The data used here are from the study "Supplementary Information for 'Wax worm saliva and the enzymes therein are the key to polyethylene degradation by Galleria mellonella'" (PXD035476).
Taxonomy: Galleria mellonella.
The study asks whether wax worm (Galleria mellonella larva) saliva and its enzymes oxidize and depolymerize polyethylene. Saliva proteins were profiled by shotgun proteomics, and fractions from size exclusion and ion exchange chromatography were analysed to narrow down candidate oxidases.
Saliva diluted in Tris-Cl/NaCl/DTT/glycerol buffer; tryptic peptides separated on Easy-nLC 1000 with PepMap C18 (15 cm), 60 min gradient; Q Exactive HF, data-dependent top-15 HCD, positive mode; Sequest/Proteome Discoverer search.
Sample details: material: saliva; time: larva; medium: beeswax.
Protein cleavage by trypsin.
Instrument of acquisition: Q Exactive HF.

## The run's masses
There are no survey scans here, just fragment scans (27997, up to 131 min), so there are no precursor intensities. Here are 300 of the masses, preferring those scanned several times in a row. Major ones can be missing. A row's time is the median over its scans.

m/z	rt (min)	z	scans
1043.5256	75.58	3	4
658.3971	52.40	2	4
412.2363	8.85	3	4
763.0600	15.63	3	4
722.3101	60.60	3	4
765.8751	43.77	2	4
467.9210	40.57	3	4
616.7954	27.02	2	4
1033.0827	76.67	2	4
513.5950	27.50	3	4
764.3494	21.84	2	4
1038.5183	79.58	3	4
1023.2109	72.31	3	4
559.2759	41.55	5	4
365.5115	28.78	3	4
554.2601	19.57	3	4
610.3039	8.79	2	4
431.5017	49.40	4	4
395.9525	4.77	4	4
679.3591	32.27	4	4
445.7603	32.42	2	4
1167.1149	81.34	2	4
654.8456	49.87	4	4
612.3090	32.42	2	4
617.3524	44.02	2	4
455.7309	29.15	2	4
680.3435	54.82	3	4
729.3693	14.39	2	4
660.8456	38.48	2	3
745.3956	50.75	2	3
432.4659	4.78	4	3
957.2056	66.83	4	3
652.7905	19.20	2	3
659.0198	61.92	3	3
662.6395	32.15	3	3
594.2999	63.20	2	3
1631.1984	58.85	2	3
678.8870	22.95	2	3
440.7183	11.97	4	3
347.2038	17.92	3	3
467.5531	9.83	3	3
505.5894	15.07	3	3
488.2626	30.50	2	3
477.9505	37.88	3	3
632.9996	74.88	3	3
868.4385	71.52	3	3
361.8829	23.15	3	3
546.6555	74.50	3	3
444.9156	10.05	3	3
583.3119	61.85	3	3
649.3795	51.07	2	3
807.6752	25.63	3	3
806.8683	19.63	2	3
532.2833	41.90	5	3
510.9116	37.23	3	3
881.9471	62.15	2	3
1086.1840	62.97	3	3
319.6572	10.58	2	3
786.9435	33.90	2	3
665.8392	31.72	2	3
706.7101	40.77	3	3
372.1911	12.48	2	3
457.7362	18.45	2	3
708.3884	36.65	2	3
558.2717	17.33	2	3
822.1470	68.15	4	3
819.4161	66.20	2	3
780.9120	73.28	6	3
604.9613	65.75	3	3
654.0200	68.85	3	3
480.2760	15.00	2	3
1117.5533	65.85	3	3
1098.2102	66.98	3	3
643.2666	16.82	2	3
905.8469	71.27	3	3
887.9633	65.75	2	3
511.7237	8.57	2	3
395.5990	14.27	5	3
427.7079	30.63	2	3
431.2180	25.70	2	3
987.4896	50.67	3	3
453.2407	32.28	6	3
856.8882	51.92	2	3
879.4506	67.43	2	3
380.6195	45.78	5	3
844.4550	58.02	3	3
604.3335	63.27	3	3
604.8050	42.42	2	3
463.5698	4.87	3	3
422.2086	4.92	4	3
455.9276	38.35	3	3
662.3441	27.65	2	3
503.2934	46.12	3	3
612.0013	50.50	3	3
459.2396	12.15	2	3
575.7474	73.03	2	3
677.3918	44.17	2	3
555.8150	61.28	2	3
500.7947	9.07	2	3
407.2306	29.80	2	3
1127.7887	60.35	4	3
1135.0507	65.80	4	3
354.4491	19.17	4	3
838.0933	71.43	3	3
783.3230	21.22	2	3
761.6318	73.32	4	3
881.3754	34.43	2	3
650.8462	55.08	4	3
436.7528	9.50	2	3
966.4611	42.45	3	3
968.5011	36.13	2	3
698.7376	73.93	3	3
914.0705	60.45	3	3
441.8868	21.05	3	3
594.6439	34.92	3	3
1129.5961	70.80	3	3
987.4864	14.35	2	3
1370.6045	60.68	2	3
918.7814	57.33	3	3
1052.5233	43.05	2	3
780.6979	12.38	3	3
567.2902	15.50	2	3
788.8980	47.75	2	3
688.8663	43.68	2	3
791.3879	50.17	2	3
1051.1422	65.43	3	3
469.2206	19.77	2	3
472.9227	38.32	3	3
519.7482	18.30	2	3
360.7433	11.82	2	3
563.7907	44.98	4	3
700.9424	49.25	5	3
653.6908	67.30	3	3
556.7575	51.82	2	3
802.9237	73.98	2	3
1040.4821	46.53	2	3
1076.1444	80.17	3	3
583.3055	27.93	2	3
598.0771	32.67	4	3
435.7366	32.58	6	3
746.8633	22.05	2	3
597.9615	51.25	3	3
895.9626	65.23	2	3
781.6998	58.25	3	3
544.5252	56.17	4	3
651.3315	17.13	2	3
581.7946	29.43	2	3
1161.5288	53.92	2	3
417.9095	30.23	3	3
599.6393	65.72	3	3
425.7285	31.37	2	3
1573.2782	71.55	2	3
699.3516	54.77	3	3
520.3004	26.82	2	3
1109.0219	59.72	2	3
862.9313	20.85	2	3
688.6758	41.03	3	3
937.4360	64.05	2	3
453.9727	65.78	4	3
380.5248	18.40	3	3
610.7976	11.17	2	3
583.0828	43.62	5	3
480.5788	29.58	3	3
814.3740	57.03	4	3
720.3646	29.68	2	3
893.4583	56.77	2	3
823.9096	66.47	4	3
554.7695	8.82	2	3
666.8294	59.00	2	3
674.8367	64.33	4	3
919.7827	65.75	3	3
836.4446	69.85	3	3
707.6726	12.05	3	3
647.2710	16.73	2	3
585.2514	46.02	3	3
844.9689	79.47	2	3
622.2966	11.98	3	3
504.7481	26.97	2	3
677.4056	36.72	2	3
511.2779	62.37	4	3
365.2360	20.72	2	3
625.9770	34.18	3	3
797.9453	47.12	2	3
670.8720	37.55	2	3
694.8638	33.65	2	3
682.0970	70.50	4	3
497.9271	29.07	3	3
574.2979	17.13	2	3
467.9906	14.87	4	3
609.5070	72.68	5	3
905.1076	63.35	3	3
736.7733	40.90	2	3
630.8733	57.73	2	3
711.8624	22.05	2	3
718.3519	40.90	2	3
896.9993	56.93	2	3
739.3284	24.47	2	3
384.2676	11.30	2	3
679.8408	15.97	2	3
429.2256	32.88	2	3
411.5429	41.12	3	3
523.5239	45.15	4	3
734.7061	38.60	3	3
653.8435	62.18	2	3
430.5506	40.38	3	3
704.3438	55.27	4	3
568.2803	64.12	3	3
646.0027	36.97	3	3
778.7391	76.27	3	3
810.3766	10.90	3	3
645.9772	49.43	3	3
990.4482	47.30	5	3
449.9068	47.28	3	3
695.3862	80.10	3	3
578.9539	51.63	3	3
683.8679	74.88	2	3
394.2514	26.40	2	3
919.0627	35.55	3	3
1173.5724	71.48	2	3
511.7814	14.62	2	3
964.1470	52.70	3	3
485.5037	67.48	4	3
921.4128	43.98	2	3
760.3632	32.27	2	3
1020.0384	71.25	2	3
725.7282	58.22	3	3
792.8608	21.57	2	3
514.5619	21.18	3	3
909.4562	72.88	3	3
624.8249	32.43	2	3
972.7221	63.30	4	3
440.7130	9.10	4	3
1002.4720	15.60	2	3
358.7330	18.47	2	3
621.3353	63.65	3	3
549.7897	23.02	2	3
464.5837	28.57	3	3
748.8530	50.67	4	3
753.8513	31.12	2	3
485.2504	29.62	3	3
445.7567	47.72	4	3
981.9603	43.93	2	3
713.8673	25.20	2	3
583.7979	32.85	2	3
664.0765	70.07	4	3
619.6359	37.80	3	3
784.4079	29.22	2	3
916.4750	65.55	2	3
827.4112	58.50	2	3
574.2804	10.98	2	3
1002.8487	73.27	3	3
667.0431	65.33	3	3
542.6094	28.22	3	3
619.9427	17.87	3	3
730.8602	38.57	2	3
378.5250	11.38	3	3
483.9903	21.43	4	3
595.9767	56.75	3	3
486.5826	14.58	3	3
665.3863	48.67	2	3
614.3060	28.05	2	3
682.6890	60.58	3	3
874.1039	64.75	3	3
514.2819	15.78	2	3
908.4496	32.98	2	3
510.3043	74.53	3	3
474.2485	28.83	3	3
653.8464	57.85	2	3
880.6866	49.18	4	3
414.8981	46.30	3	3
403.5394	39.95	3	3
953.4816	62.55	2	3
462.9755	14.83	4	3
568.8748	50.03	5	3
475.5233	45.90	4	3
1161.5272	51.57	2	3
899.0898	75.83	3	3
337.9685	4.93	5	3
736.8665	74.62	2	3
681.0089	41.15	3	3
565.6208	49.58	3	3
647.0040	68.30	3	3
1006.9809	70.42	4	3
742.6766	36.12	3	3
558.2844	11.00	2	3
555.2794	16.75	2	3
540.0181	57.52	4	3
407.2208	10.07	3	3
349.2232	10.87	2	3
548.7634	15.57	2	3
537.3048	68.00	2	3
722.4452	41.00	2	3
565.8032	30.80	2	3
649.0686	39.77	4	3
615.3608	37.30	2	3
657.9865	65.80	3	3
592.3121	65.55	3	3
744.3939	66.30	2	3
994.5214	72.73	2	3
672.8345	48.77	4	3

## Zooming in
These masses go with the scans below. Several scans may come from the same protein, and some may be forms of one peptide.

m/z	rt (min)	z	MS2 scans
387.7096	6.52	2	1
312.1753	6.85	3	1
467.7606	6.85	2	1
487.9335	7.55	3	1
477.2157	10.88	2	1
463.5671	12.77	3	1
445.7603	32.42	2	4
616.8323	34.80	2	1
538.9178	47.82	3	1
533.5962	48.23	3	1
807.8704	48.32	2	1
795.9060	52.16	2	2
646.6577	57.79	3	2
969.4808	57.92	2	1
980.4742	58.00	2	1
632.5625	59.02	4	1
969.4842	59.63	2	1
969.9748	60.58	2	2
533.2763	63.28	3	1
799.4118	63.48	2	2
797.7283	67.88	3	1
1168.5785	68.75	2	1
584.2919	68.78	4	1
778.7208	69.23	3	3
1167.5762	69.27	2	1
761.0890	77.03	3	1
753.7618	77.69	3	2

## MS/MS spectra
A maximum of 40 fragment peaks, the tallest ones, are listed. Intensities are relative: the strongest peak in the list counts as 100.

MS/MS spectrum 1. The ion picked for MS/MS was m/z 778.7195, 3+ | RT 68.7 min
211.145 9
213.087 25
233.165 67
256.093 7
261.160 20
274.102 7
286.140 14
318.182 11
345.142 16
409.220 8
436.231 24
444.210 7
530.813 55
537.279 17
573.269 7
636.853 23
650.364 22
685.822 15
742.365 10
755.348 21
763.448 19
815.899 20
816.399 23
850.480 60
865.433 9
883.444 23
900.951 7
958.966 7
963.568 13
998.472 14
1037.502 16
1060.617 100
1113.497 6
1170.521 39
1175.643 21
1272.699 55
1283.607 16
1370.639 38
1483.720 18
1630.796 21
Assignment: LFGTDAVFLSLGDDKGFDFNR
Assignment confidence: 0.99
Source protein: Apolipophorin isoform X1 (LOC113521068, A0A6J1X726)
Peak identities: 436.23 -> y3 | 755.35 -> y6 | 883.44 -> y7 | 998.47 -> y8 | 1113.50 -> y9 | 1170.52 -> y10 | 1283.61 -> y11 | 1370.64 -> y12 | 685.82 -> y12++ | 1483.72 -> y13 | 742.37 -> y13++ | 1630.80 -> y14 | 815.90 -> y14++ | 865.43 -> y15++ | 900.95 -> y16++ | 1037.50 -> y19++ | 261.16 -> b2 | 318.18 -> b3 | 233.17 -> a2 | 256.09 -> int. GTD-H2O | 274.10 -> int. GTD | 286.14 -> int. DAV | 345.14 -> int. GTDA | 816.40 -> y14++ iso1

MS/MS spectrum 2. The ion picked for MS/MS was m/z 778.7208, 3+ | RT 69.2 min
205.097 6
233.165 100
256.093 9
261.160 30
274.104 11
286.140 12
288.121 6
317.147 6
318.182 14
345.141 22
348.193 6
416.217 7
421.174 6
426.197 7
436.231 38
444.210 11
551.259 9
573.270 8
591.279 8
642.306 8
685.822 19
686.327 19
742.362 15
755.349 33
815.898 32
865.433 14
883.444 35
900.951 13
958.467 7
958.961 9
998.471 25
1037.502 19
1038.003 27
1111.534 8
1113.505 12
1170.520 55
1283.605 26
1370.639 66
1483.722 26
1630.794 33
Same precursor as scan 1. The peaks in common include that scan's y12++, y13, y13++, y14, y14++, y15++, y16++ and y19++.
Assignment: LFGTDAVFLSLGDDKGFDFNR
Assignment confidence: 0.99
Source protein: Apolipophorin isoform X1 (LOC113521068, A0A6J1X726)
Peak identities: 436.23 -> y3 | 551.26 -> y4 | 755.35 -> y6 | 883.44 -> y7 | 998.47 -> y8 | 1113.51 -> y9 | 1170.52 -> y10 | 1283.61 -> y11 | 642.31 -> y11++ | 1370.64 -> y12 | 685.82 -> y12++ | 1483.72 -> y13 | 742.36 -> y13++ | 1630.79 -> y14 | 815.90 -> y14++ | 865.43 -> y15++ | 900.95 -> y16++ | 958.47 -> y17++ | 1037.50 -> y19++ | 261.16 -> b2 | 318.18 -> b3 | 233.17 -> a2 | 205.10 -> int. FG | 256.09 -> int. GTD-H2O | 274.10 -> int. GTD | 286.14 -> int. DAV | 288.12 -> int. TDA | 345.14 -> int. GTDA | 348.19 -> int. FLS | 421.17 -> int. FGTD | 686.33 -> y12++ iso1 | 958.96 -> y17++ iso1 | 1038.00 -> y19++ iso1

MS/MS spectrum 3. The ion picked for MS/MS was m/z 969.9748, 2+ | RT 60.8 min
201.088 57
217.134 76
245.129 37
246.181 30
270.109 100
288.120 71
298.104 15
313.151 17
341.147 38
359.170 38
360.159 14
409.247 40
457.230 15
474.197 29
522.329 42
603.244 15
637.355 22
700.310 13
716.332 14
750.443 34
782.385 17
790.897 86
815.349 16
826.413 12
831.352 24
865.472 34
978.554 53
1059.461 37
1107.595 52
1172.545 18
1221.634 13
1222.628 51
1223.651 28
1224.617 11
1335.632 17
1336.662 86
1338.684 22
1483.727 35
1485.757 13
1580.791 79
Assignment: AESAPFNN[Deamidated]ELDLDLYVK
Assignment confidence: 0.60
Runners-up: AESAPFN[Deamidated]NELDLDLYVK [0.40]
Positional isomers that this scan does not fully resolve.
Source protein: Apolipophorin isoform X1 (LOC113521068, A0A6J1X726)
Peak identities for the first candidate: 246.18 -> y2 | 409.25 -> y3 | 522.33 -> y4 | 637.36 -> y5 | 750.44 -> y6 | 865.47 -> y7 | 978.55 -> y8 | 1107.60 -> y9 | 1222.63 -> y10 | 1336.66 -> y11 | 1483.73 -> y12 | 1580.79 -> y13 | 790.90 -> y13++ | 826.41 -> y14++ | 201.09 -> b2 | 288.12 -> b3 | 782.39 -> y13-NH3++ | 270.11 -> b3-H2O | 341.15 -> b4-H2O | 217.13 -> int. PF-CO | 245.13 -> int. PF | 359.17 -> int. PFN | 457.23 -> int. LDLD | 474.20 -> int. PFNN[Deamidated] | 603.24 -> int. PFNN[Deamidated]E

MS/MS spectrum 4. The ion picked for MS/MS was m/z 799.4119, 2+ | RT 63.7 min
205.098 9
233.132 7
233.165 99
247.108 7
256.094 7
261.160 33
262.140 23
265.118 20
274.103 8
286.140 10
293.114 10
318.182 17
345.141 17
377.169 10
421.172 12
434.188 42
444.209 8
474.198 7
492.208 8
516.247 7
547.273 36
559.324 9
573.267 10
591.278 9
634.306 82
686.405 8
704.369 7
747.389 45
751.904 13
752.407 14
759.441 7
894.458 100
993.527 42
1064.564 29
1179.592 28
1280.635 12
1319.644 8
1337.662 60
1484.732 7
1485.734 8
Against scan 1, this peptide measures about 736.33 Da lighter. Shared peaks include that scan's b2 and b3. Shifted by that mass: that scan's y8 to 262.14 (y2 here), y9 to 377.17 (y3 here), y10 to 434.19 (y4 here), y11 to 547.27 (y5 here), y12 to 634.31 (y6 here).
Assignment: LFGTDAVFLSLGDDK
Assignment confidence: 0.99
Source protein: Apolipophorin isoform X1 (LOC113521068, A0A6J1X726)
Peak identities: 262.14 -> y2 | 377.17 -> y3 | 434.19 -> y4 | 547.27 -> y5 | 634.31 -> y6 | 747.39 -> y7 | 894.46 -> y8 | 993.53 -> y9 | 1064.56 -> y10 | 1179.59 -> y11 | 1280.64 -> y12 | 1337.66 -> y13 | 1484.73 -> y14 | 261.16 -> b2 | 318.18 -> b3 | 704.37 -> b7 | 1319.64 -> y13-H2O | 516.25 -> b5-H2O | 233.17 -> a2 | 205.10 -> int. FG | 256.09 -> int. GTD-H2O | 274.10 -> int. GTD | 286.14 -> int. DAV | 345.14 -> int. GTDA | 421.17 -> int. FGTD | 1485.73 -> y14 iso1

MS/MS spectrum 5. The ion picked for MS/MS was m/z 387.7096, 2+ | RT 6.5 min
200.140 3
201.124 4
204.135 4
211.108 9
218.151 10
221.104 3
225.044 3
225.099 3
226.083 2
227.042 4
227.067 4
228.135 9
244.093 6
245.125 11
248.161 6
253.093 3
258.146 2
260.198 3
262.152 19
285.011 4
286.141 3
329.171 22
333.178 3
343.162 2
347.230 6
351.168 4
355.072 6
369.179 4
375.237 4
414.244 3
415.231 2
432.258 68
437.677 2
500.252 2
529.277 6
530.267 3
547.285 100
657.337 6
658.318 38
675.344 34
Assignment: VQDGLSR
Assignment confidence: 0.99
Source protein: Apolipophorin isoform X1 (LOC113521068, A0A6J1X726)
Peak identities: 262.15 -> y2 | 375.24 -> y3 | 432.26 -> y4 | 547.29 -> y5 | 675.34 -> y6 | 228.14 -> b2 | 343.16 -> b3 | 245.13 -> y2-NH3 | 414.24 -> y4-H2O | 415.23 -> y4-NH3 | 529.28 -> y5-H2O | 657.34 -> y6-H2O | 658.32 -> y6-NH3 | 329.17 -> y6-H2O++ | 211.11 -> b2-NH3 | 200.14 -> a2 | 201.12 -> int. LS | 244.09 -> int. QD | 258.15 -> int. GLS | 286.14 -> int. DGL

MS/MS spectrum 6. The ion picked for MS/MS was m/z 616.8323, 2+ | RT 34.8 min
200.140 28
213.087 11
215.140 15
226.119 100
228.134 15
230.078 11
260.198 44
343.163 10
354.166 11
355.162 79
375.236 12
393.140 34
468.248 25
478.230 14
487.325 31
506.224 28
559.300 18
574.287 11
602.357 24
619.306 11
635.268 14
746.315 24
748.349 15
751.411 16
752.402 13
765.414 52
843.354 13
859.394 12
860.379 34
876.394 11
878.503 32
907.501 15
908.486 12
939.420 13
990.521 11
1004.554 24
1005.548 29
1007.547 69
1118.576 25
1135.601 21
Assignment: PQEIYDNILK
Assignment confidence: 0.99
Source protein: Apolipophorin isoform X1 (LOC113521068, A0A6J1X726)
Peak identities: 260.20 -> y2 | 487.33 -> y4 | 602.36 -> y5 | 765.41 -> y6 | 878.50 -> y7 | 1007.55 -> y8 | 1135.60 -> y9 | 226.12 -> b2 | 355.16 -> b3 | 468.25 -> b4 | 860.38 -> b7 | 990.52 -> y8-NH3 | 1118.58 -> y9-NH3 | 559.30 -> y9-H2O++ | 843.35 -> b7-NH3 | 200.14 -> int. NI-CO | 228.13 -> int. NI | 230.08 -> int. DN | 343.16 -> int. DNI | 393.14 -> int. YDN | 506.22 -> int. IYDN

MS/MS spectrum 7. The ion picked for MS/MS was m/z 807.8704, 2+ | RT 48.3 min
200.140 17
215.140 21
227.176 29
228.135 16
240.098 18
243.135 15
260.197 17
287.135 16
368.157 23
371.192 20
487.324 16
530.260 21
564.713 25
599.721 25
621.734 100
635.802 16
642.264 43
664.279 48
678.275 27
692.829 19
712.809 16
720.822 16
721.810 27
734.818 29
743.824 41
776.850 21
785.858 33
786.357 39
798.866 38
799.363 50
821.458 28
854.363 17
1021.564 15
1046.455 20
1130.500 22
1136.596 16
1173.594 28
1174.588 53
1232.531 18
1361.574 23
Assignment: TENPQEIYDNILK plus a calcium ion in place of two protons (+37.947 Da), site not determined
Assignment confidence: 0.40
Runners-up: anything else [0.60]
Source protein: Apolipophorin isoform X1 (LOC113521068, A0A6J1X726), if the peptide is right
Peak identities: 260.20 -> y2 | 487.32 -> y4 | 635.80 -> y10++ | 692.83 -> y11++ | 798.87 -> parent-H2O++ | 799.36 -> parent-NH3++

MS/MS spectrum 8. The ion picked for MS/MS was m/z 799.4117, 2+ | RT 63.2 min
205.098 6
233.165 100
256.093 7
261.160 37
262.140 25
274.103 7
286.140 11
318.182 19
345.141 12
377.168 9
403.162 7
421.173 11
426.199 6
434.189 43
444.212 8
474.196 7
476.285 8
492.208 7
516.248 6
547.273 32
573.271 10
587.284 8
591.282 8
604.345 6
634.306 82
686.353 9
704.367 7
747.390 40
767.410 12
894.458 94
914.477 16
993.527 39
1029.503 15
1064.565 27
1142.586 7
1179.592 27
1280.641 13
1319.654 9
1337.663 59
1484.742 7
The same precursor as scan 4. Shared peaks include scan 4's y7, y8, y9, y10, y11, y12, y13 and y14.
Assignment: LFGTDAVFLSLGDDK
Assignment confidence: 0.99
Source protein: Apolipophorin isoform X1 (LOC113521068, A0A6J1X726)
Peak identities: 262.14 -> y2 | 377.17 -> y3 | 434.19 -> y4 | 547.27 -> y5 | 634.31 -> y6 | 747.39 -> y7 | 894.46 -> y8 | 993.53 -> y9 | 1064.57 -> y10 | 1179.59 -> y11 | 1280.64 -> y12 | 1337.66 -> y13 | 1484.74 -> y14 | 261.16 -> b2 | 318.18 -> b3 | 704.37 -> b7 | 1319.65 -> y13-H2O | 516.25 -> b5-H2O | 587.28 -> b6-H2O | 686.35 -> b7-H2O | 233.17 -> a2 | 205.10 -> int. FG | 256.09 -> int. GTD-H2O | 274.10 -> int. GTD | 286.14 -> int. DAV | 345.14 -> int. GTDA | 421.17 -> int. FGTD

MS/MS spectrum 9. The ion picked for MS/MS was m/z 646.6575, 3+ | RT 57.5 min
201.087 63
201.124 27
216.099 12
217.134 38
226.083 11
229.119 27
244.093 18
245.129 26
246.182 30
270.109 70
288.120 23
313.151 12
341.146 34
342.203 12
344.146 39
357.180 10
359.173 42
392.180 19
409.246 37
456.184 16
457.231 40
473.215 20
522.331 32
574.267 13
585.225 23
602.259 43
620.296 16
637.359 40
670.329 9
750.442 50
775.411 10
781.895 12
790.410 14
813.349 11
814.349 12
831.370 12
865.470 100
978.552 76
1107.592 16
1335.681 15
Assignment: AESAPFNNELDLDLYVK
Assignment confidence: 0.99
Source protein: Apolipophorin isoform X1 (LOC113521068, A0A6J1X726)
Peak identities: 246.18 -> y2 | 409.25 -> y3 | 522.33 -> y4 | 637.36 -> y5 | 750.44 -> y6 | 865.47 -> y7 | 978.55 -> y8 | 1107.59 -> y9 | 1335.68 -> y11 | 790.41 -> y13++ | 201.09 -> b2 | 288.12 -> b3 | 831.37 -> b8 | 781.90 -> y13-NH3++ | 270.11 -> b3-H2O | 341.15 -> b4-H2O | 813.35 -> b8-H2O | 814.35 -> b8-NH3 | 201.12 -> int. LD-CO | 216.10 -> int. NE-CO | 217.13 -> int. PF-CO | 226.08 -> int. NE-H2O | 229.12 -> int. LD | 244.09 -> int. NE | 245.13 -> int. PF | 342.20 -> int. LDL | 344.15 -> int. DLD | 357.18 -> int. NEL | 359.17 -> int. PFN | 392.18 -> int. DLY | 457.23 -> int. LDLD | 473.22 -> int. PFNN | 602.26 -> int. PFNNE

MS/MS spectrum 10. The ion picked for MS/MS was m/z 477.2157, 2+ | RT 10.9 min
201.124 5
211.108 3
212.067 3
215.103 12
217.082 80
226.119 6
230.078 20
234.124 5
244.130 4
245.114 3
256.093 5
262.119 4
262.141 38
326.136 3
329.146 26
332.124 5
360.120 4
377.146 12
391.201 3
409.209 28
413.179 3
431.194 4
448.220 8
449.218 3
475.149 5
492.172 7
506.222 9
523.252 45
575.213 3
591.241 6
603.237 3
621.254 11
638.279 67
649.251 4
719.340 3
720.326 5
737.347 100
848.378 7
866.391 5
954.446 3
Assignment: SEVDNFDK
Assignment confidence: 0.99
Source protein: Apolipophorin isoform X1 (LOC113521068, A0A6J1X726)
Peak identities: 262.14 -> y2 | 409.21 -> y3 | 523.25 -> y4 | 638.28 -> y5 | 737.35 -> y6 | 866.39 -> y7 | 217.08 -> b2 | 244.13 -> y2-H2O | 245.11 -> y2-NH3 | 391.20 -> y3-H2O | 506.22 -> y4-NH3 | 621.25 -> y5-NH3 | 719.34 -> y6-H2O | 720.33 -> y6-NH3 | 848.38 -> y7-H2O | 215.10 -> int. VD | 230.08 -> int. DN | 234.12 -> int. NF-CO | 262.12 -> int. NF | 329.15 -> int. VDN | 377.15 -> int. DNF | 492.17 -> int. DNFD

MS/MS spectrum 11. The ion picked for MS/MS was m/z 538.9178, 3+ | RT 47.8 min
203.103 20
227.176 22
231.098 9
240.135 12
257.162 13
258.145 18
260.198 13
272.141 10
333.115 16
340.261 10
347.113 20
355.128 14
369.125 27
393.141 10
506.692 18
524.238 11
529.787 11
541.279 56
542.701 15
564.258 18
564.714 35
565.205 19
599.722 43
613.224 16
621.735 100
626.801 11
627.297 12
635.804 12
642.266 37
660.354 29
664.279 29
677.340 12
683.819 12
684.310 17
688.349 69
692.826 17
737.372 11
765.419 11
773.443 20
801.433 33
Assignment: TENPQEIYDNILK, carrying a calcium ion in place of two protons (+37.947 Da) at an undetermined site
Assignment confidence: 0.40
Runners-up: anything else [0.60]
Source protein: Apolipophorin isoform X1 (LOC113521068, A0A6J1X726), if the peptide is right
Peak identities: 260.20 -> y2 | 765.42 -> y6 | 635.80 -> y10++ | 692.83 -> y11++ | 231.10 -> b2 | 626.80 -> y10-H2O++ | 627.30 -> y10-NH3++ | 683.82 -> y11-H2O++ | 684.31 -> y11-NH3++ | 203.10 -> a2

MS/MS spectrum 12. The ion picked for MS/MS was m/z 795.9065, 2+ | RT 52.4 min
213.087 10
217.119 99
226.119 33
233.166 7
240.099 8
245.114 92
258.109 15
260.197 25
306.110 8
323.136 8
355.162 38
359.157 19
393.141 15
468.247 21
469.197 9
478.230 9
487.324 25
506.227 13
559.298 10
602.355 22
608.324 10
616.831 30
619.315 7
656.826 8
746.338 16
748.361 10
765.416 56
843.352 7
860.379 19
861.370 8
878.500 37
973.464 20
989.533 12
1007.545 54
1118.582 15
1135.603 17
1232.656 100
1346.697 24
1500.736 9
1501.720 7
Relative to scan 6, this peptide measures about 358.15 Da heavier. The peaks in common include that scan's y2, y4, y5, y6, y7, y8 and y9.
Assignment: TE[Methyl]NPQEIYDNILK
Assignment confidence: 0.90
Source protein: Apolipophorin isoform X1 (LOC113521068, A0A6J1X726)
Peak identities: 260.20 -> y2 | 487.32 -> y4 | 602.36 -> y5 | 765.42 -> y6 | 878.50 -> y7 | 1007.55 -> y8 | 1135.60 -> y9 | 1232.66 -> y10 | 616.83 -> y10++ | 1346.70 -> y11 | 245.11 -> b2 | 359.16 -> b3 | 989.53 -> y8-H2O | 1118.58 -> y9-NH3 | 559.30 -> y9-H2O++ | 608.32 -> y10-NH3++ | 217.12 -> a2 | 226.12 -> int. PQ | 240.10 -> int. E[Methyl]N-H2O | 258.11 -> int. E[Methyl]N | 355.16 -> int. E[Methyl]NP | 393.14 -> int. YDN | 468.25 -> int. PQEI | 506.23 -> int. IYDN | 746.34 -> int. PQEIYD

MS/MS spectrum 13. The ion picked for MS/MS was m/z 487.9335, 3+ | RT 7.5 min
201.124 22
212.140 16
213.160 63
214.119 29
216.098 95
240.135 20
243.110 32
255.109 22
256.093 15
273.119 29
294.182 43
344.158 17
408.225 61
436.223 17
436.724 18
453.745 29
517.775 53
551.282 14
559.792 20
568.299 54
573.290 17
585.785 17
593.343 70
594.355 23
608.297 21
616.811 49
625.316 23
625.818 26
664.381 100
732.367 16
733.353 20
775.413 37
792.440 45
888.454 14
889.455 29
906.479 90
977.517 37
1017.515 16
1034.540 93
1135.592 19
Assignment: IVNTGANQAK[Carbamidomethyl]NFK
Assignment confidence: 0.90
Source protein: Apolipophorin isoform X1 (LOC113521068, A0A6J1X726)
Peak identities: 294.18 -> y2 | 408.23 -> y3 | 593.34 -> y4 | 664.38 -> y5 | 792.44 -> y6 | 906.48 -> y7 | 453.75 -> y7++ | 977.52 -> y8 | 1034.54 -> y9 | 517.78 -> y9++ | 1135.59 -> y10 | 568.30 -> y10++ | 625.32 -> y11++ | 213.16 -> b2 | 775.41 -> y6-NH3 | 889.46 -> y7-NH3 | 1017.52 -> y9-NH3 | 616.81 -> y11-NH3++ | 214.12 -> int. VN | 216.10 -> int. NT | 243.11 -> int. NQ | 255.11 -> int. NTG-H2O | 273.12 -> int. NTG | 344.16 -> int. NTGA | 625.82 -> y11++ iso1

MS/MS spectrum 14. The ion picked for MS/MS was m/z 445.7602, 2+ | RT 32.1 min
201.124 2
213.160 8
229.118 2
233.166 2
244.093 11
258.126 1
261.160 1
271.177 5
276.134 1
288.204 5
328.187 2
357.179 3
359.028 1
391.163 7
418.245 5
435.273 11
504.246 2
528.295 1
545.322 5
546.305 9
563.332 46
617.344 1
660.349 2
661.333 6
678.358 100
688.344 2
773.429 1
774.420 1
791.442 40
Assignment: VLDQFLR
Assignment confidence: 0.99
Source protein: Apolipophorin isoform X1 (LOC113521068, A0A6J1X726)
Peak identities: 288.20 -> y2 | 435.27 -> y3 | 563.33 -> y4 | 678.36 -> y5 | 791.44 -> y6 | 213.16 -> b2 | 328.19 -> b3 | 271.18 -> y2-NH3 | 418.25 -> y3-NH3 | 545.32 -> y4-H2O | 546.31 -> y4-NH3 | 660.35 -> y5-H2O | 661.33 -> y5-NH3 | 773.43 -> y6-H2O | 774.42 -> y6-NH3 | 201.12 -> int. LD-CO | 229.12 -> int. LD | 233.17 -> int. FL-CO | 244.09 -> int. DQ | 261.16 -> int. FL | 276.13 -> int. QF | 357.18 -> int. LDQ | 391.16 -> int. DQF | 504.25 -> int. LDQF

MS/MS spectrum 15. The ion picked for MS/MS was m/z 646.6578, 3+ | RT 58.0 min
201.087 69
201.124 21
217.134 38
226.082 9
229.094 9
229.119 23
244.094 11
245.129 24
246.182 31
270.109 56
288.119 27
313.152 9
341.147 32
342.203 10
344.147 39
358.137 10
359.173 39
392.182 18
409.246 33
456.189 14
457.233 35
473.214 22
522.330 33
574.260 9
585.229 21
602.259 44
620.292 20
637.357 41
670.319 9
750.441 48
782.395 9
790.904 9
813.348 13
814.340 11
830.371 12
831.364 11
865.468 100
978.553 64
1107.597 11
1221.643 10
The same precursor as scan 9. Shared peaks include that scan's y2, y3, y4, y5, y6, y7, y8 and y9.
Assignment: AESAPFNNELDLDLYVK
Assignment confidence: 0.99
Source protein: Apolipophorin isoform X1 (LOC113521068, A0A6J1X726)
Peak identities: 246.18 -> y2 | 409.25 -> y3 | 522.33 -> y4 | 637.36 -> y5 | 750.44 -> y6 | 865.47 -> y7 | 978.55 -> y8 | 1107.60 -> y9 | 1221.64 -> y10 | 201.09 -> b2 | 288.12 -> b3 | 831.36 -> b8 | 270.11 -> b3-H2O | 341.15 -> b4-H2O | 813.35 -> b8-H2O | 814.34 -> b8-NH3 | 201.12 -> int. LD-CO | 217.13 -> int. PF-CO | 226.08 -> int. NE-H2O | 229.09 -> int. NN | 229.12 -> int. LD | 244.09 -> int. NE | 245.13 -> int. PF | 342.20 -> int. LDL | 344.15 -> int. DLD | 358.14 -> int. NNE | 359.17 -> int. PFN | 392.18 -> int. DLY | 457.23 -> int. LDLD | 473.21 -> int. PFNN | 602.26 -> int. PFNNE

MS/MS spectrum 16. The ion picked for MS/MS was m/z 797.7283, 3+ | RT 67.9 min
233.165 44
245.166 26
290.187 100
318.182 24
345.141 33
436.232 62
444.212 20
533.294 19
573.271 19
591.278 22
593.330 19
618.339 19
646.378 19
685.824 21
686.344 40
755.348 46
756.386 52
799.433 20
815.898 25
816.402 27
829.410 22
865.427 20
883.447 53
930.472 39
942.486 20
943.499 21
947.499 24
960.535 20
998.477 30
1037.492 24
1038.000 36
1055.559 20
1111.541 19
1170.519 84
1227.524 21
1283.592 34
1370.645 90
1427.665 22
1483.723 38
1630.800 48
Assignment: [Carbamidomethyl]-LFGTDAVFLSLGDDKGFDFNR
Assignment confidence: 0.35
Runners-up: LFGTD[Carbamidomethyl]AVFLSLGDDKGFDFNR [0.25]; anything else [0.40]
Positional isomers that this scan does not fully resolve.
Source protein: Apolipophorin isoform X1 (LOC113521068, A0A6J1X726), if the peptide is right
Peak identities for the first candidate: 436.23 -> y3 | 755.35 -> y6 | 883.45 -> y7 | 998.48 -> y8 | 1170.52 -> y10 | 1283.59 -> y11 | 1370.65 -> y12 | 685.82 -> y12++ | 1483.72 -> y13 | 1630.80 -> y14 | 815.90 -> y14++ | 865.43 -> y15++ | 1037.49 -> y19++ | 318.18 -> b2 | 591.28 -> b5 | 573.27 -> b5-H2O | 290.19 -> a2 | 345.14 -> int. GTDA | 816.40 -> y14++ iso1 | 1038.00 -> y19++ iso1

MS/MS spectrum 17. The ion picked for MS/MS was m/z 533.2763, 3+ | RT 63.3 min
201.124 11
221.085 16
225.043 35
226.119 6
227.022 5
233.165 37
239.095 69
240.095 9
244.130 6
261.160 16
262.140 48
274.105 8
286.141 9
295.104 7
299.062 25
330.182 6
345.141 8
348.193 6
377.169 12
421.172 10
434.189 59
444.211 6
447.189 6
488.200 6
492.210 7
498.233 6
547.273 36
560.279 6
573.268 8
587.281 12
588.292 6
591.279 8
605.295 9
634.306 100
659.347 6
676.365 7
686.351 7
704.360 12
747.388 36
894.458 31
The same neutral mass as scan 8, at another charge and at about the same time. Shared peaks include scan 8's b7, y2, y3, y4, y5, y6, y7 and y8.
Assignment: LFGTDAVFLSLGDDK
Assignment confidence: 0.99
Source protein: Apolipophorin isoform X1 (LOC113521068, A0A6J1X726)
Peak identities: 262.14 -> y2 | 377.17 -> y3 | 434.19 -> y4 | 547.27 -> y5 | 634.31 -> y6 | 747.39 -> y7 | 894.46 -> y8 | 261.16 -> b2 | 605.30 -> b6 | 704.36 -> b7 | 244.13 -> y2-H2O | 587.28 -> b6-H2O | 686.35 -> b7-H2O | 233.17 -> a2 | 676.37 -> a7 | 201.12 -> int. LS | 274.11 -> int. GTD | 286.14 -> int. DAV | 330.18 -> int. FLS-H2O | 345.14 -> int. GTDA | 348.19 -> int. FLS | 421.17 -> int. FGTD

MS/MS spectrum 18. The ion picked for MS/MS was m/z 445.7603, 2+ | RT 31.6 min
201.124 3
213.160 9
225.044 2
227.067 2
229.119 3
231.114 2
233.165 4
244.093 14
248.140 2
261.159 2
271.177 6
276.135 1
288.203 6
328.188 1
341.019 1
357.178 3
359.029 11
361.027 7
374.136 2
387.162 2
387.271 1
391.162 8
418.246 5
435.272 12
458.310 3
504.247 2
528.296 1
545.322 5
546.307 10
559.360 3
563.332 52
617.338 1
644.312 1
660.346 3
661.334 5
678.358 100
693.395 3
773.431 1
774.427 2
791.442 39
Same precursor as scan 14. Recurring here: scan 14's b2, b3, y2, y3, y4, y5 and y6.
Assignment: VLDQFLR
Assignment confidence: 0.99
Source protein: Apolipophorin isoform X1 (LOC113521068, A0A6J1X726)
Peak identities: 288.20 -> y2 | 435.27 -> y3 | 563.33 -> y4 | 678.36 -> y5 | 791.44 -> y6 | 213.16 -> b2 | 328.19 -> b3 | 271.18 -> y2-NH3 | 418.25 -> y3-NH3 | 545.32 -> y4-H2O | 546.31 -> y4-NH3 | 660.35 -> y5-H2O | 661.33 -> y5-NH3 | 773.43 -> y6-H2O | 201.12 -> int. LD-CO | 229.12 -> int. LD | 233.17 -> int. FL-CO | 244.09 -> int. DQ | 248.14 -> int. QF-CO | 261.16 -> int. FL | 276.14 -> int. QF | 357.18 -> int. LDQ | 391.16 -> int. DQF | 504.25 -> int. LDQF

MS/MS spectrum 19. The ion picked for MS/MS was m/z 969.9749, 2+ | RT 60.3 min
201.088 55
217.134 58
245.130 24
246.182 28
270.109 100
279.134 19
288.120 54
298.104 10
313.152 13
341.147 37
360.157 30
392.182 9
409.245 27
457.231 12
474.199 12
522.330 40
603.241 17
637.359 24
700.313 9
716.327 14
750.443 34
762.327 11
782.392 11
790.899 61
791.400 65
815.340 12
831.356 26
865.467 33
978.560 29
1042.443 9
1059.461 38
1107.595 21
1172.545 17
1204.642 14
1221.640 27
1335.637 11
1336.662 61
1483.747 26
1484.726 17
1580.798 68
Against scan 15, the neutral mass is about 0.98 Da heavier. Shared peaks include scan 15's y3, y4, y5, y6, y7, y8, y9 and y10.
Assignment: AESAPFN[Deamidated]NELDLDLYVK
Assignment confidence: 0.95
Source protein: Apolipophorin isoform X1 (LOC113521068, A0A6J1X726)
Peak identities: 246.18 -> y2 | 409.25 -> y3 | 522.33 -> y4 | 637.36 -> y5 | 750.44 -> y6 | 865.47 -> y7 | 978.56 -> y8 | 1107.60 -> y9 | 1221.64 -> y10 | 1336.66 -> y11 | 1483.75 -> y12 | 1580.80 -> y13 | 790.90 -> y13++ | 201.09 -> b2 | 288.12 -> b3 | 782.39 -> y13-NH3++ | 270.11 -> b3-H2O | 341.15 -> b4-H2O | 217.13 -> int. PF-CO | 245.13 -> int. PF | 360.16 -> int. PFN[Deamidated] | 392.18 -> int. DLY | 457.23 -> int. LDLD | 474.20 -> int. PFN[Deamidated]N | 603.24 -> int. PFN[Deamidated]NE | 716.33 -> int. PFN[Deamidated]NEL | 791.40 -> y13++ iso1

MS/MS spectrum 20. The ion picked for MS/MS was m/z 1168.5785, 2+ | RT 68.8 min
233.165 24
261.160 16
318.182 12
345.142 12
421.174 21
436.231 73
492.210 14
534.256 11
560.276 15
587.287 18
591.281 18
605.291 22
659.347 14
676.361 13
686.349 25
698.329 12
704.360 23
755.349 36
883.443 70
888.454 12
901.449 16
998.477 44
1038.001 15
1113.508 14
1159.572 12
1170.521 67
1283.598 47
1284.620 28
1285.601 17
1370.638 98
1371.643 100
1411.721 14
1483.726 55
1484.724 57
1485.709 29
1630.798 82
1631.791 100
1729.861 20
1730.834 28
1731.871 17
Assignment: LFGTDAVFLSLGDDKGFDFNR at M+2
Assignment confidence: 0.99
Source protein: Apolipophorin isoform X1 (LOC113521068, A0A6J1X726)
Peak identities: 436.23 -> y3 | 698.33 -> y5 | 755.35 -> y6 | 883.44 -> y7 | 998.48 -> y8 | 1113.51 -> y9 | 1170.52 -> y10 | 1283.60 -> y11 | 1370.64 -> y12 | 1483.73 -> y13 | 1630.80 -> y14 | 1729.86 -> y15 | 261.16 -> b2 | 318.18 -> b3 | 534.26 -> b5 | 605.29 -> b6 | 704.36 -> b7 | 587.29 -> b6-H2O | 686.35 -> b7-H2O | 233.17 -> a2 | 345.14 -> int. GTDA | 421.17 -> int. FGTD | 1371.64 -> y12 iso1 | 1484.72 -> y13 iso1 | 1631.79 -> y14 iso1

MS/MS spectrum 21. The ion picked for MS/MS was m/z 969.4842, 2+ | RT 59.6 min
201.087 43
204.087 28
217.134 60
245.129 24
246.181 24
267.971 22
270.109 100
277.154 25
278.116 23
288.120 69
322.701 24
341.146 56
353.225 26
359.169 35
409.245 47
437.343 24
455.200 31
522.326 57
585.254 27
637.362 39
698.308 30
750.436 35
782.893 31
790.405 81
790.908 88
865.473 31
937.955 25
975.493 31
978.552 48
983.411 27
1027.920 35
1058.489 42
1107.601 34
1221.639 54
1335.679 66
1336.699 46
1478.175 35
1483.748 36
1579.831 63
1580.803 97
The same neutral mass as scan 15, in a different charge state, but 2 min later. Shared peaks include scan 15's y3, y4, y5, y6, y7, y8, y9 and y10.
Assignment: AESAPFNNELDLDLYVK
Assignment confidence: 0.99
Source protein: Apolipophorin isoform X1 (LOC113521068, A0A6J1X726)
Peak identities: 246.18 -> y2 | 409.25 -> y3 | 522.33 -> y4 | 637.36 -> y5 | 750.44 -> y6 | 865.47 -> y7 | 978.55 -> y8 | 1107.60 -> y9 | 1221.64 -> y10 | 1335.68 -> y11 | 790.41 -> y13++ | 201.09 -> b2 | 288.12 -> b3 | 270.11 -> b3-H2O | 341.15 -> b4-H2O | 217.13 -> int. PF-CO | 245.13 -> int. PF | 277.15 -> int. LY | 359.17 -> int. PFN | 790.91 -> y13++ iso1

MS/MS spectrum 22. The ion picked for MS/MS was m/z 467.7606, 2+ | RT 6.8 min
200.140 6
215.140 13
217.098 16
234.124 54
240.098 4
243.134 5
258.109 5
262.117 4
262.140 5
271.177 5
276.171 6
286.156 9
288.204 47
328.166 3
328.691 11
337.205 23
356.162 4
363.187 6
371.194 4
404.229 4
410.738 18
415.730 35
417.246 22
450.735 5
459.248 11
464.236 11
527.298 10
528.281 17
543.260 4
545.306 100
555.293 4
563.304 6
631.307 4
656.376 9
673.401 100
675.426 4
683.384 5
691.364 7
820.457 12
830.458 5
Assignment: NFKQELR
Assignment confidence: 0.99
Source protein: Apolipophorin isoform X1 (LOC113521068, A0A6J1X726)
Peak identities: 288.20 -> y2 | 417.25 -> y3 | 545.31 -> y4 | 673.40 -> y5 | 337.21 -> y5++ | 410.74 -> y6++ | 262.12 -> b2 | 271.18 -> y2-NH3 | 527.30 -> y4-H2O | 528.28 -> y4-NH3 | 656.38 -> y5-NH3 | 328.69 -> y5-NH3++ | 234.12 -> a2 | 459.25 -> parent-NH3++ | 215.14 -> int. EL-CO | 240.10 -> int. QE-H2O | 243.13 -> int. EL | 258.11 -> int. QE | 276.17 -> int. FK | 371.19 -> int. QEL | 404.23 -> int. FKQ

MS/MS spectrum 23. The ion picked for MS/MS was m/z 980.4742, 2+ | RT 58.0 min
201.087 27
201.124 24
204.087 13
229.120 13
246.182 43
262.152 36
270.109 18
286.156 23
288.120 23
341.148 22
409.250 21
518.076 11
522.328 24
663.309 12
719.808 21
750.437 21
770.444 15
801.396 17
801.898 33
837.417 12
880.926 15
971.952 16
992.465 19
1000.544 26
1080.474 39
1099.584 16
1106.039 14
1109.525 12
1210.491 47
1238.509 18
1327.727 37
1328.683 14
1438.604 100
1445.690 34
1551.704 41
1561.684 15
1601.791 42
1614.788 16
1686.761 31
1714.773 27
Compared with scan 21, this peptide measures about 21.98 Da heavier. Recurring here: that scan's b2, b3, y2, y3, y4 and y6. Moved by the same mass, divided by the ion's charge: scan 21's y8 to 1000.54, y13++ to 801.40.
Assignment: AESAPFNNELDLDLYVK, carrying a sodium ion in place of a proton (+21.982 Da) at an undetermined site
Assignment confidence: 0.90
Source protein: Apolipophorin isoform X1 (LOC113521068, A0A6J1X726)
Peak identities: 246.18 -> y2 | 409.25 -> y3 | 522.33 -> y4 | 750.44 -> y6 | 1000.54 -> y8 | 1601.79 -> y13 | 801.40 -> y13++ | 201.09 -> b2 | 288.12 -> b3 | 1210.49 -> b11 | 1438.60 -> b13 | 1551.70 -> b14 | 1714.77 -> b15 | 270.11 -> b3-H2O | 341.15 -> b4-H2O | 1686.76 -> a15 | 971.95 -> parent-NH3++ | 201.12 -> int. LD-CO | 229.12 -> int. LD | 801.90 -> y13++ iso1

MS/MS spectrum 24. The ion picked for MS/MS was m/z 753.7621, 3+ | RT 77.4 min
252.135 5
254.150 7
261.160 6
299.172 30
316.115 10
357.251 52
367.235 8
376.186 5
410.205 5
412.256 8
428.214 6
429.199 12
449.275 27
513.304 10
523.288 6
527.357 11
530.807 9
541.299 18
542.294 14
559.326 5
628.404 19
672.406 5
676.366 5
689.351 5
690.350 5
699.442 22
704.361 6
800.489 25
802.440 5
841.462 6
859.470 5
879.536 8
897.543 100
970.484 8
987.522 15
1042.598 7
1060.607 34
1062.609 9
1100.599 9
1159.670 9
Assignment: ANLLFLDAELVYPTATGLPLK
Assignment confidence: 0.99
Source protein: Apolipophorin isoform X1 (LOC113521068, A0A6J1X726)
Peak identities: 357.25 -> y3 | 527.36 -> y5 | 628.40 -> y6 | 699.44 -> y7 | 800.49 -> y8 | 897.54 -> y9 | 449.28 -> y9++ | 1060.61 -> y10 | 530.81 -> y10++ | 1159.67 -> y11 | 299.17 -> b3 | 412.26 -> b4 | 559.33 -> b5 | 672.41 -> b6 | 987.52 -> b9 | 1100.60 -> b10 | 879.54 -> y9-H2O | 1042.60 -> y10-H2O | 542.29 -> b5-NH3 | 970.48 -> b9-NH3 | 261.16 -> int. LF | 316.12 -> int. DAE | 376.19 -> int. FLD | 428.21 -> int. PTATG | 429.20 -> int. LDAE | 541.30 -> int. PTATGL

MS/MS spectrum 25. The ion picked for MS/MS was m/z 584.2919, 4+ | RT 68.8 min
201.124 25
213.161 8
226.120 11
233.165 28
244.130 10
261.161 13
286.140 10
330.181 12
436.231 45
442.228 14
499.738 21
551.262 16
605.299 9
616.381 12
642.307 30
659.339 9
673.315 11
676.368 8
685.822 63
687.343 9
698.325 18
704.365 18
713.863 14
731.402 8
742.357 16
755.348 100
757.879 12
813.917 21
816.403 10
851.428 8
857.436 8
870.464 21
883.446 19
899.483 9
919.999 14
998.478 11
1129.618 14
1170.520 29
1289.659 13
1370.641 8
The same neutral mass as scan 1, in a different charge state and at about the same time. Shared peaks include that scan's y3, y6, y7, y8, y10, y12, y12++ and y13++.
Assignment: LFGTDAVFLSLGDDKGFDFNR
Assignment confidence: 0.99
Source protein: Apolipophorin isoform X1 (LOC113521068, A0A6J1X726)
Peak identities: 436.23 -> y3 | 551.26 -> y4 | 698.33 -> y5 | 755.35 -> y6 | 883.45 -> y7 | 442.23 -> y7++ | 998.48 -> y8 | 499.74 -> y8++ | 1170.52 -> y10 | 642.31 -> y11++ | 1370.64 -> y12 | 685.82 -> y12++ | 742.36 -> y13++ | 261.16 -> b2 | 605.30 -> b6 | 704.37 -> b7 | 851.43 -> b8 | 233.17 -> a2 | 676.37 -> a7 | 201.12 -> int. LS | 244.13 -> int. DK | 286.14 -> int. DAV

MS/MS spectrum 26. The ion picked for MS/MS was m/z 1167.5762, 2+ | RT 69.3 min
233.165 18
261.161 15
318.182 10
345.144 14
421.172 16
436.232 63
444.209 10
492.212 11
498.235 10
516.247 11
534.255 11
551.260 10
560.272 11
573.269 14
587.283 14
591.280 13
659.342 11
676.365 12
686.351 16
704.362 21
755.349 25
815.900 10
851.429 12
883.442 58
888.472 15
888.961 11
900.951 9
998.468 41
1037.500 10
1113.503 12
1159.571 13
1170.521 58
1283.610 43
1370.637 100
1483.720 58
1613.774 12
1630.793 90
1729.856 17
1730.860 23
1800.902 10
Same neutral mass as scan 25, at another charge and at about the same time. Recurring here: scan 25's b8, y3, y4, y6, y7, y8, y10 and y12.
Assignment: LFGTDAVFLSLGDDKGFDFNR
Assignment confidence: 0.99
Source protein: Apolipophorin isoform X1 (LOC113521068, A0A6J1X726)
Peak identities: 436.23 -> y3 | 551.26 -> y4 | 755.35 -> y6 | 883.44 -> y7 | 998.47 -> y8 | 1113.50 -> y9 | 1170.52 -> y10 | 1283.61 -> y11 | 1370.64 -> y12 | 1483.72 -> y13 | 1630.79 -> y14 | 815.90 -> y14++ | 1729.86 -> y15 | 1800.90 -> y16 | 900.95 -> y16++ | 1037.50 -> y19++ | 261.16 -> b2 | 318.18 -> b3 | 534.26 -> b5 | 704.36 -> b7 | 851.43 -> b8 | 1613.77 -> y14-NH3 | 516.25 -> b5-H2O | 587.28 -> b6-H2O | 686.35 -> b7-H2O | 233.17 -> a2 | 676.37 -> a7 | 345.14 -> int. GTDA | 421.17 -> int. FGTD | 1730.86 -> y15 iso1

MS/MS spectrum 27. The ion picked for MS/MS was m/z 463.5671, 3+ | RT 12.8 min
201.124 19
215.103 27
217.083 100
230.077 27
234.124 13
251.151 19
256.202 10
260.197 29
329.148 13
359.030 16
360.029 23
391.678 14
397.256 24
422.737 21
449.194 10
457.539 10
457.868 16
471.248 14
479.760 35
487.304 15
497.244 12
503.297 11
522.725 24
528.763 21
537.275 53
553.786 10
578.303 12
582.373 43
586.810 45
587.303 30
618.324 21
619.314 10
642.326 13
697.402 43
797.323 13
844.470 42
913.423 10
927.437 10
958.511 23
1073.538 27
Compared with scan 10, this peptide measures about 435.26 Da heavier. The peaks in common include that scan's b2. Shifted by that mass: scan 10's y2 to 697.40 (y5 here), y3 to 844.47 (y6 here), y4 to 958.51 (y7 here), y5 to 1073.54 (y8 here).
Assignment: SEVDNFDK[Carbamidomethyl]HLK
Assignment confidence: 0.75
Runners-up: anything else [0.25]
Source protein: Apolipophorin isoform X1 (LOC113521068, A0A6J1X726), if the peptide is right
Peak identities: 260.20 -> y2 | 397.26 -> y3 | 582.37 -> y4 | 697.40 -> y5 | 844.47 -> y6 | 422.74 -> y6++ | 958.51 -> y7 | 479.76 -> y7++ | 1073.54 -> y8 | 537.28 -> y8++ | 586.81 -> y9++ | 217.08 -> b2 | 471.25 -> y7-NH3++ | 528.76 -> y8-NH3++ | 642.33 -> y10-H2O++ | 215.10 -> int. VD | 230.08 -> int. DN | 251.15 -> int. HL | 329.15 -> int. VDN

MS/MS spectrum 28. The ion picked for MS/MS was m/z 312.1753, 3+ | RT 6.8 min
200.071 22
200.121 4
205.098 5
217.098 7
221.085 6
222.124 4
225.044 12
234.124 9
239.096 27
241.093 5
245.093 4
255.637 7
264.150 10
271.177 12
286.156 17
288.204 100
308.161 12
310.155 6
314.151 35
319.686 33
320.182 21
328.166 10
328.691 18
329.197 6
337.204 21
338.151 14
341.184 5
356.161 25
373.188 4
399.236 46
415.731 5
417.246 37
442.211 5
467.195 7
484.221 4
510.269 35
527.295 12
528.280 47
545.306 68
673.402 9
Same neutral mass as scan 22, in a different charge state and at about the same time. Shared peaks include that scan's y2, y3, y4, y5 and y5++.
Assignment: NFKQELR
Assignment confidence: 0.99
Source protein: Apolipophorin isoform X1 (LOC113521068, A0A6J1X726)
Peak identities: 288.20 -> y2 | 417.25 -> y3 | 545.31 -> y4 | 673.40 -> y5 | 337.20 -> y5++ | 271.18 -> y2-NH3 | 399.24 -> y3-H2O | 200.12 -> y3-H2O++ | 527.30 -> y4-H2O | 528.28 -> y4-NH3 | 264.15 -> y4-H2O++ | 328.69 -> y5-NH3++ | 245.09 -> b2-NH3 | 373.19 -> b3-NH3 | 234.12 -> a2

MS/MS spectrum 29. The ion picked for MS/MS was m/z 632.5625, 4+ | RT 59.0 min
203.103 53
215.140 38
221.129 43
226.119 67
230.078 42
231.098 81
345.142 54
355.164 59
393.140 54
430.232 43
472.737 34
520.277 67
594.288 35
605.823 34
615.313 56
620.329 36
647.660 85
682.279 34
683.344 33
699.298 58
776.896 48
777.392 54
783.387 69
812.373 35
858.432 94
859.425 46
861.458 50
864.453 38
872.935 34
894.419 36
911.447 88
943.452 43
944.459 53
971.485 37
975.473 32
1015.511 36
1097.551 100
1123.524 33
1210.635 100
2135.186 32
Assignment: TENPQEIYDNILK[Carboxymethyl]QYEESKK
Assignment confidence: 0.75
Runners-up: anything else [0.25]
Source protein: Apolipophorin isoform X1 (LOC113521068, A0A6J1X726), if the peptide is right
Peak identities: 620.33 -> y5 | 783.39 -> y6 | 911.45 -> y7 | 1097.55 -> y8 | 1210.64 -> y9 | 605.82 -> y9++ | 776.90 -> y12++ | 858.43 -> y13++ | 231.10 -> b2 | 345.14 -> b3 | 699.30 -> b6 | 812.37 -> b7 | 872.94 -> b14++ | 894.42 -> y7-NH3 | 682.28 -> b6-NH3 | 203.10 -> a2 | 226.12 -> int. PQ | 230.08 -> int. DN | 355.16 -> int. PQE | 393.14 -> int. YDN | 777.39 -> y12++ iso1

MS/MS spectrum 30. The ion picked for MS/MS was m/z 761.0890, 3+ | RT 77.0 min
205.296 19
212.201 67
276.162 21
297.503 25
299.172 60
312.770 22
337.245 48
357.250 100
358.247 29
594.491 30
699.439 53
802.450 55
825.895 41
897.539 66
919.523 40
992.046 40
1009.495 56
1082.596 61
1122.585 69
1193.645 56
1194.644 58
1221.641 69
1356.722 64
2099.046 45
Assignment: ANLLFLDAELVYPTATGLPLK, carrying a sodium ion in place of a proton (+21.982 Da) at an undetermined site
Assignment confidence: 0.40
Runners-up: anything else [0.60]
Source protein: Apolipophorin isoform X1 (LOC113521068, A0A6J1X726), if the peptide is right
Peak identities: 357.25 -> y3 | 699.44 -> y7 | 897.54 -> y9 | 992.05 -> y18++ | 299.17 -> b3 | 1009.50 -> b9 | 1122.59 -> b10 | 1221.64 -> b11

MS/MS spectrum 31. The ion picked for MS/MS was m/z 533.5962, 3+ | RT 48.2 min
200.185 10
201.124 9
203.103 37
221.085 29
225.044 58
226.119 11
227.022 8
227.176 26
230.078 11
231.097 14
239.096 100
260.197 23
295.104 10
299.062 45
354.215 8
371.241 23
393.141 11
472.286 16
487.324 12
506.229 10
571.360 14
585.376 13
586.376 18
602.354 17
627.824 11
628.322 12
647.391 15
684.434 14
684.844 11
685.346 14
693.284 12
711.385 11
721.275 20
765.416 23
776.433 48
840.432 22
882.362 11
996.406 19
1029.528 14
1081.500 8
Compared with scan 12, the neutral mass is about 7.97 Da heavier. Shared peaks include that scan's y2, y4, y5 and y6.
Assignment: TENPQEIYDNILK, carrying a sodium ion in place of a proton (+21.982 Da) at an undetermined site
Assignment confidence: 0.90
Source protein: Apolipophorin isoform X1 (LOC113521068, A0A6J1X726)
Peak identities: 260.20 -> y2 | 487.32 -> y4 | 602.35 -> y5 | 765.42 -> y6 | 1029.53 -> y8 | 627.82 -> y10++ | 684.84 -> y11++ | 231.10 -> b2 | 721.28 -> b6 | 203.10 -> a2 | 693.28 -> a6 | 393.14 -> int. YDN | 506.23 -> int. IYDN | 628.32 -> y10++ iso1 | 685.35 -> y11++ iso1

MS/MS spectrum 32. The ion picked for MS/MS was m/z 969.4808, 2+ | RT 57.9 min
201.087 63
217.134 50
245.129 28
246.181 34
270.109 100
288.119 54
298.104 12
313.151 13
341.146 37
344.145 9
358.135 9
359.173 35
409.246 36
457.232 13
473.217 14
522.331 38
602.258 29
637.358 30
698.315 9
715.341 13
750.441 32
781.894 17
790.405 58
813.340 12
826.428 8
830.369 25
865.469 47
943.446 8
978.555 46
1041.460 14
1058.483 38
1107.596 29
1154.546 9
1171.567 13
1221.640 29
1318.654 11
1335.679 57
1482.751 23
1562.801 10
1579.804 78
Same neutral mass as scan 9, in a different charge state and at about the same time. The peaks in common include scan 9's y4, y5, y6, y7, y8, y9, y11 and y13++.
Assignment: AESAPFNNELDLDLYVK
Assignment confidence: 0.99
Source protein: Apolipophorin isoform X1 (LOC113521068, A0A6J1X726)
Peak identities: 246.18 -> y2 | 409.25 -> y3 | 522.33 -> y4 | 637.36 -> y5 | 750.44 -> y6 | 865.47 -> y7 | 978.56 -> y8 | 1107.60 -> y9 | 1221.64 -> y10 | 1335.68 -> y11 | 1482.75 -> y12 | 1579.80 -> y13 | 790.41 -> y13++ | 201.09 -> b2 | 288.12 -> b3 | 1318.65 -> y11-NH3 | 781.89 -> y13-NH3++ | 270.11 -> b3-H2O | 341.15 -> b4-H2O | 217.13 -> int. PF-CO | 245.13 -> int. PF | 344.15 -> int. DLD | 358.14 -> int. NNE | 359.17 -> int. PFN | 457.23 -> int. LDLD | 473.22 -> int. PFNN | 602.26 -> int. PFNNE | 715.34 -> int. PFNNEL

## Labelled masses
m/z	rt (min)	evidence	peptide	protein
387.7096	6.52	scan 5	VQDGLSR	Apolipophorin isoform X1 (A0A6J1X726)
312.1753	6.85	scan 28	NFKQELR	Apolipophorin isoform X1 (A0A6J1X726)
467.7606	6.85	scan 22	NFKQELR	Apolipophorin isoform X1 (A0A6J1X726)
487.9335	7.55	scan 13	IVNTGANQAK[Carbamidomethyl]NFK	Apolipophorin isoform X1 (A0A6J1X726)
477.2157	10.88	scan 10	SEVDNFDK	Apolipophorin isoform X1 (A0A6J1X726)
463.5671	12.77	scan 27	SEVDNFDK[Carbamidomethyl]HLK (uncertain)	Apolipophorin isoform X1 (A0A6J1X726), if the peptide is right
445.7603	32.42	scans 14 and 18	VLDQFLR	Apolipophorin isoform X1 (A0A6J1X726)
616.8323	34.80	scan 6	PQEIYDNILK	Apolipophorin isoform X1 (A0A6J1X726)
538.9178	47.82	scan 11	TENPQEIYDNILK, carrying a calcium ion in place of two protons (+37.947 Da) at an undetermined site (only a guess)	Apolipophorin isoform X1 (A0A6J1X726), if the peptide is right
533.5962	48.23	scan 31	TENPQEIYDNILK plus a sodium ion in place of a proton (+21.982 Da), site not determined	Apolipophorin isoform X1 (A0A6J1X726)
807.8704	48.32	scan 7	TENPQEIYDNILK with a calcium ion in place of two protons (+37.947 Da) (unlocalised) (only a guess)	Apolipophorin isoform X1 (A0A6J1X726), if the peptide is right
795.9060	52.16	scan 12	TE[Methyl]NPQEIYDNILK	Apolipophorin isoform X1 (A0A6J1X726)
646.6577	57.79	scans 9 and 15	AESAPFNNELDLDLYVK	Apolipophorin isoform X1 (A0A6J1X726)
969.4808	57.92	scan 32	AESAPFNNELDLDLYVK	Apolipophorin isoform X1 (A0A6J1X726)
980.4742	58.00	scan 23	AESAPFNNELDLDLYVK with a sodium ion in place of a proton (+21.982 Da); the site is not settled	Apolipophorin isoform X1 (A0A6J1X726)
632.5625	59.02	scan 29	TENPQEIYDNILK[Carboxymethyl]QYEESKK (uncertain)	Apolipophorin isoform X1 (A0A6J1X726), if the peptide is right
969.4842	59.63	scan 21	AESAPFNNELDLDLYVK	Apolipophorin isoform X1 (A0A6J1X726)
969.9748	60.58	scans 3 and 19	AESAPFN[Deamidated]NELDLDLYVK	Apolipophorin isoform X1 (A0A6J1X726)
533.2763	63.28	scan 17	LFGTDAVFLSLGDDK	Apolipophorin isoform X1 (A0A6J1X726)
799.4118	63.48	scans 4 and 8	LFGTDAVFLSLGDDK	Apolipophorin isoform X1 (A0A6J1X726)
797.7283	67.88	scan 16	[Carbamidomethyl]-LFGTDAVFLSLGDDKGFDFNR (only a guess)	Apolipophorin isoform X1 (A0A6J1X726), if the peptide is right
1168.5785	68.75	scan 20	LFGTDAVFLSLGDDKGFDFNR at M+2	Apolipophorin isoform X1 (A0A6J1X726)
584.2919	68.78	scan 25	LFGTDAVFLSLGDDKGFDFNR	Apolipophorin isoform X1 (A0A6J1X726)
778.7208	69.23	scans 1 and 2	LFGTDAVFLSLGDDKGFDFNR	Apolipophorin isoform X1 (A0A6J1X726)
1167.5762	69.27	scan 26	LFGTDAVFLSLGDDKGFDFNR	Apolipophorin isoform X1 (A0A6J1X726)
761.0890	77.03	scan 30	ANLLFLDAELVYPTATGLPLK and a sodium ion in place of a proton (+21.982 Da), position not fixed by the fragments (only a guess)	Apolipophorin isoform X1 (A0A6J1X726), if the peptide is right
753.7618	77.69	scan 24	ANLLFLDAELVYPTATGLPLK	Apolipophorin isoform X1 (A0A6J1X726)

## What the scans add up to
- Scans 1, 2, 3, 4, 5, 6, 8, 9, 10, 12, 13, 14, 15, 17, 18, 19, 20, 21, 22, 23, 24, 25, 26, 28, 31 and 32: 11 peptides of Apolipophorin isoform X1 (LOC113521068, A0A6J1X726). These scans cover residues 683-695, 704-710, 717-724 and 728-810 of its 3305 residues. Scans 7, 11, 16, 27, 29 and 30 may belong here too.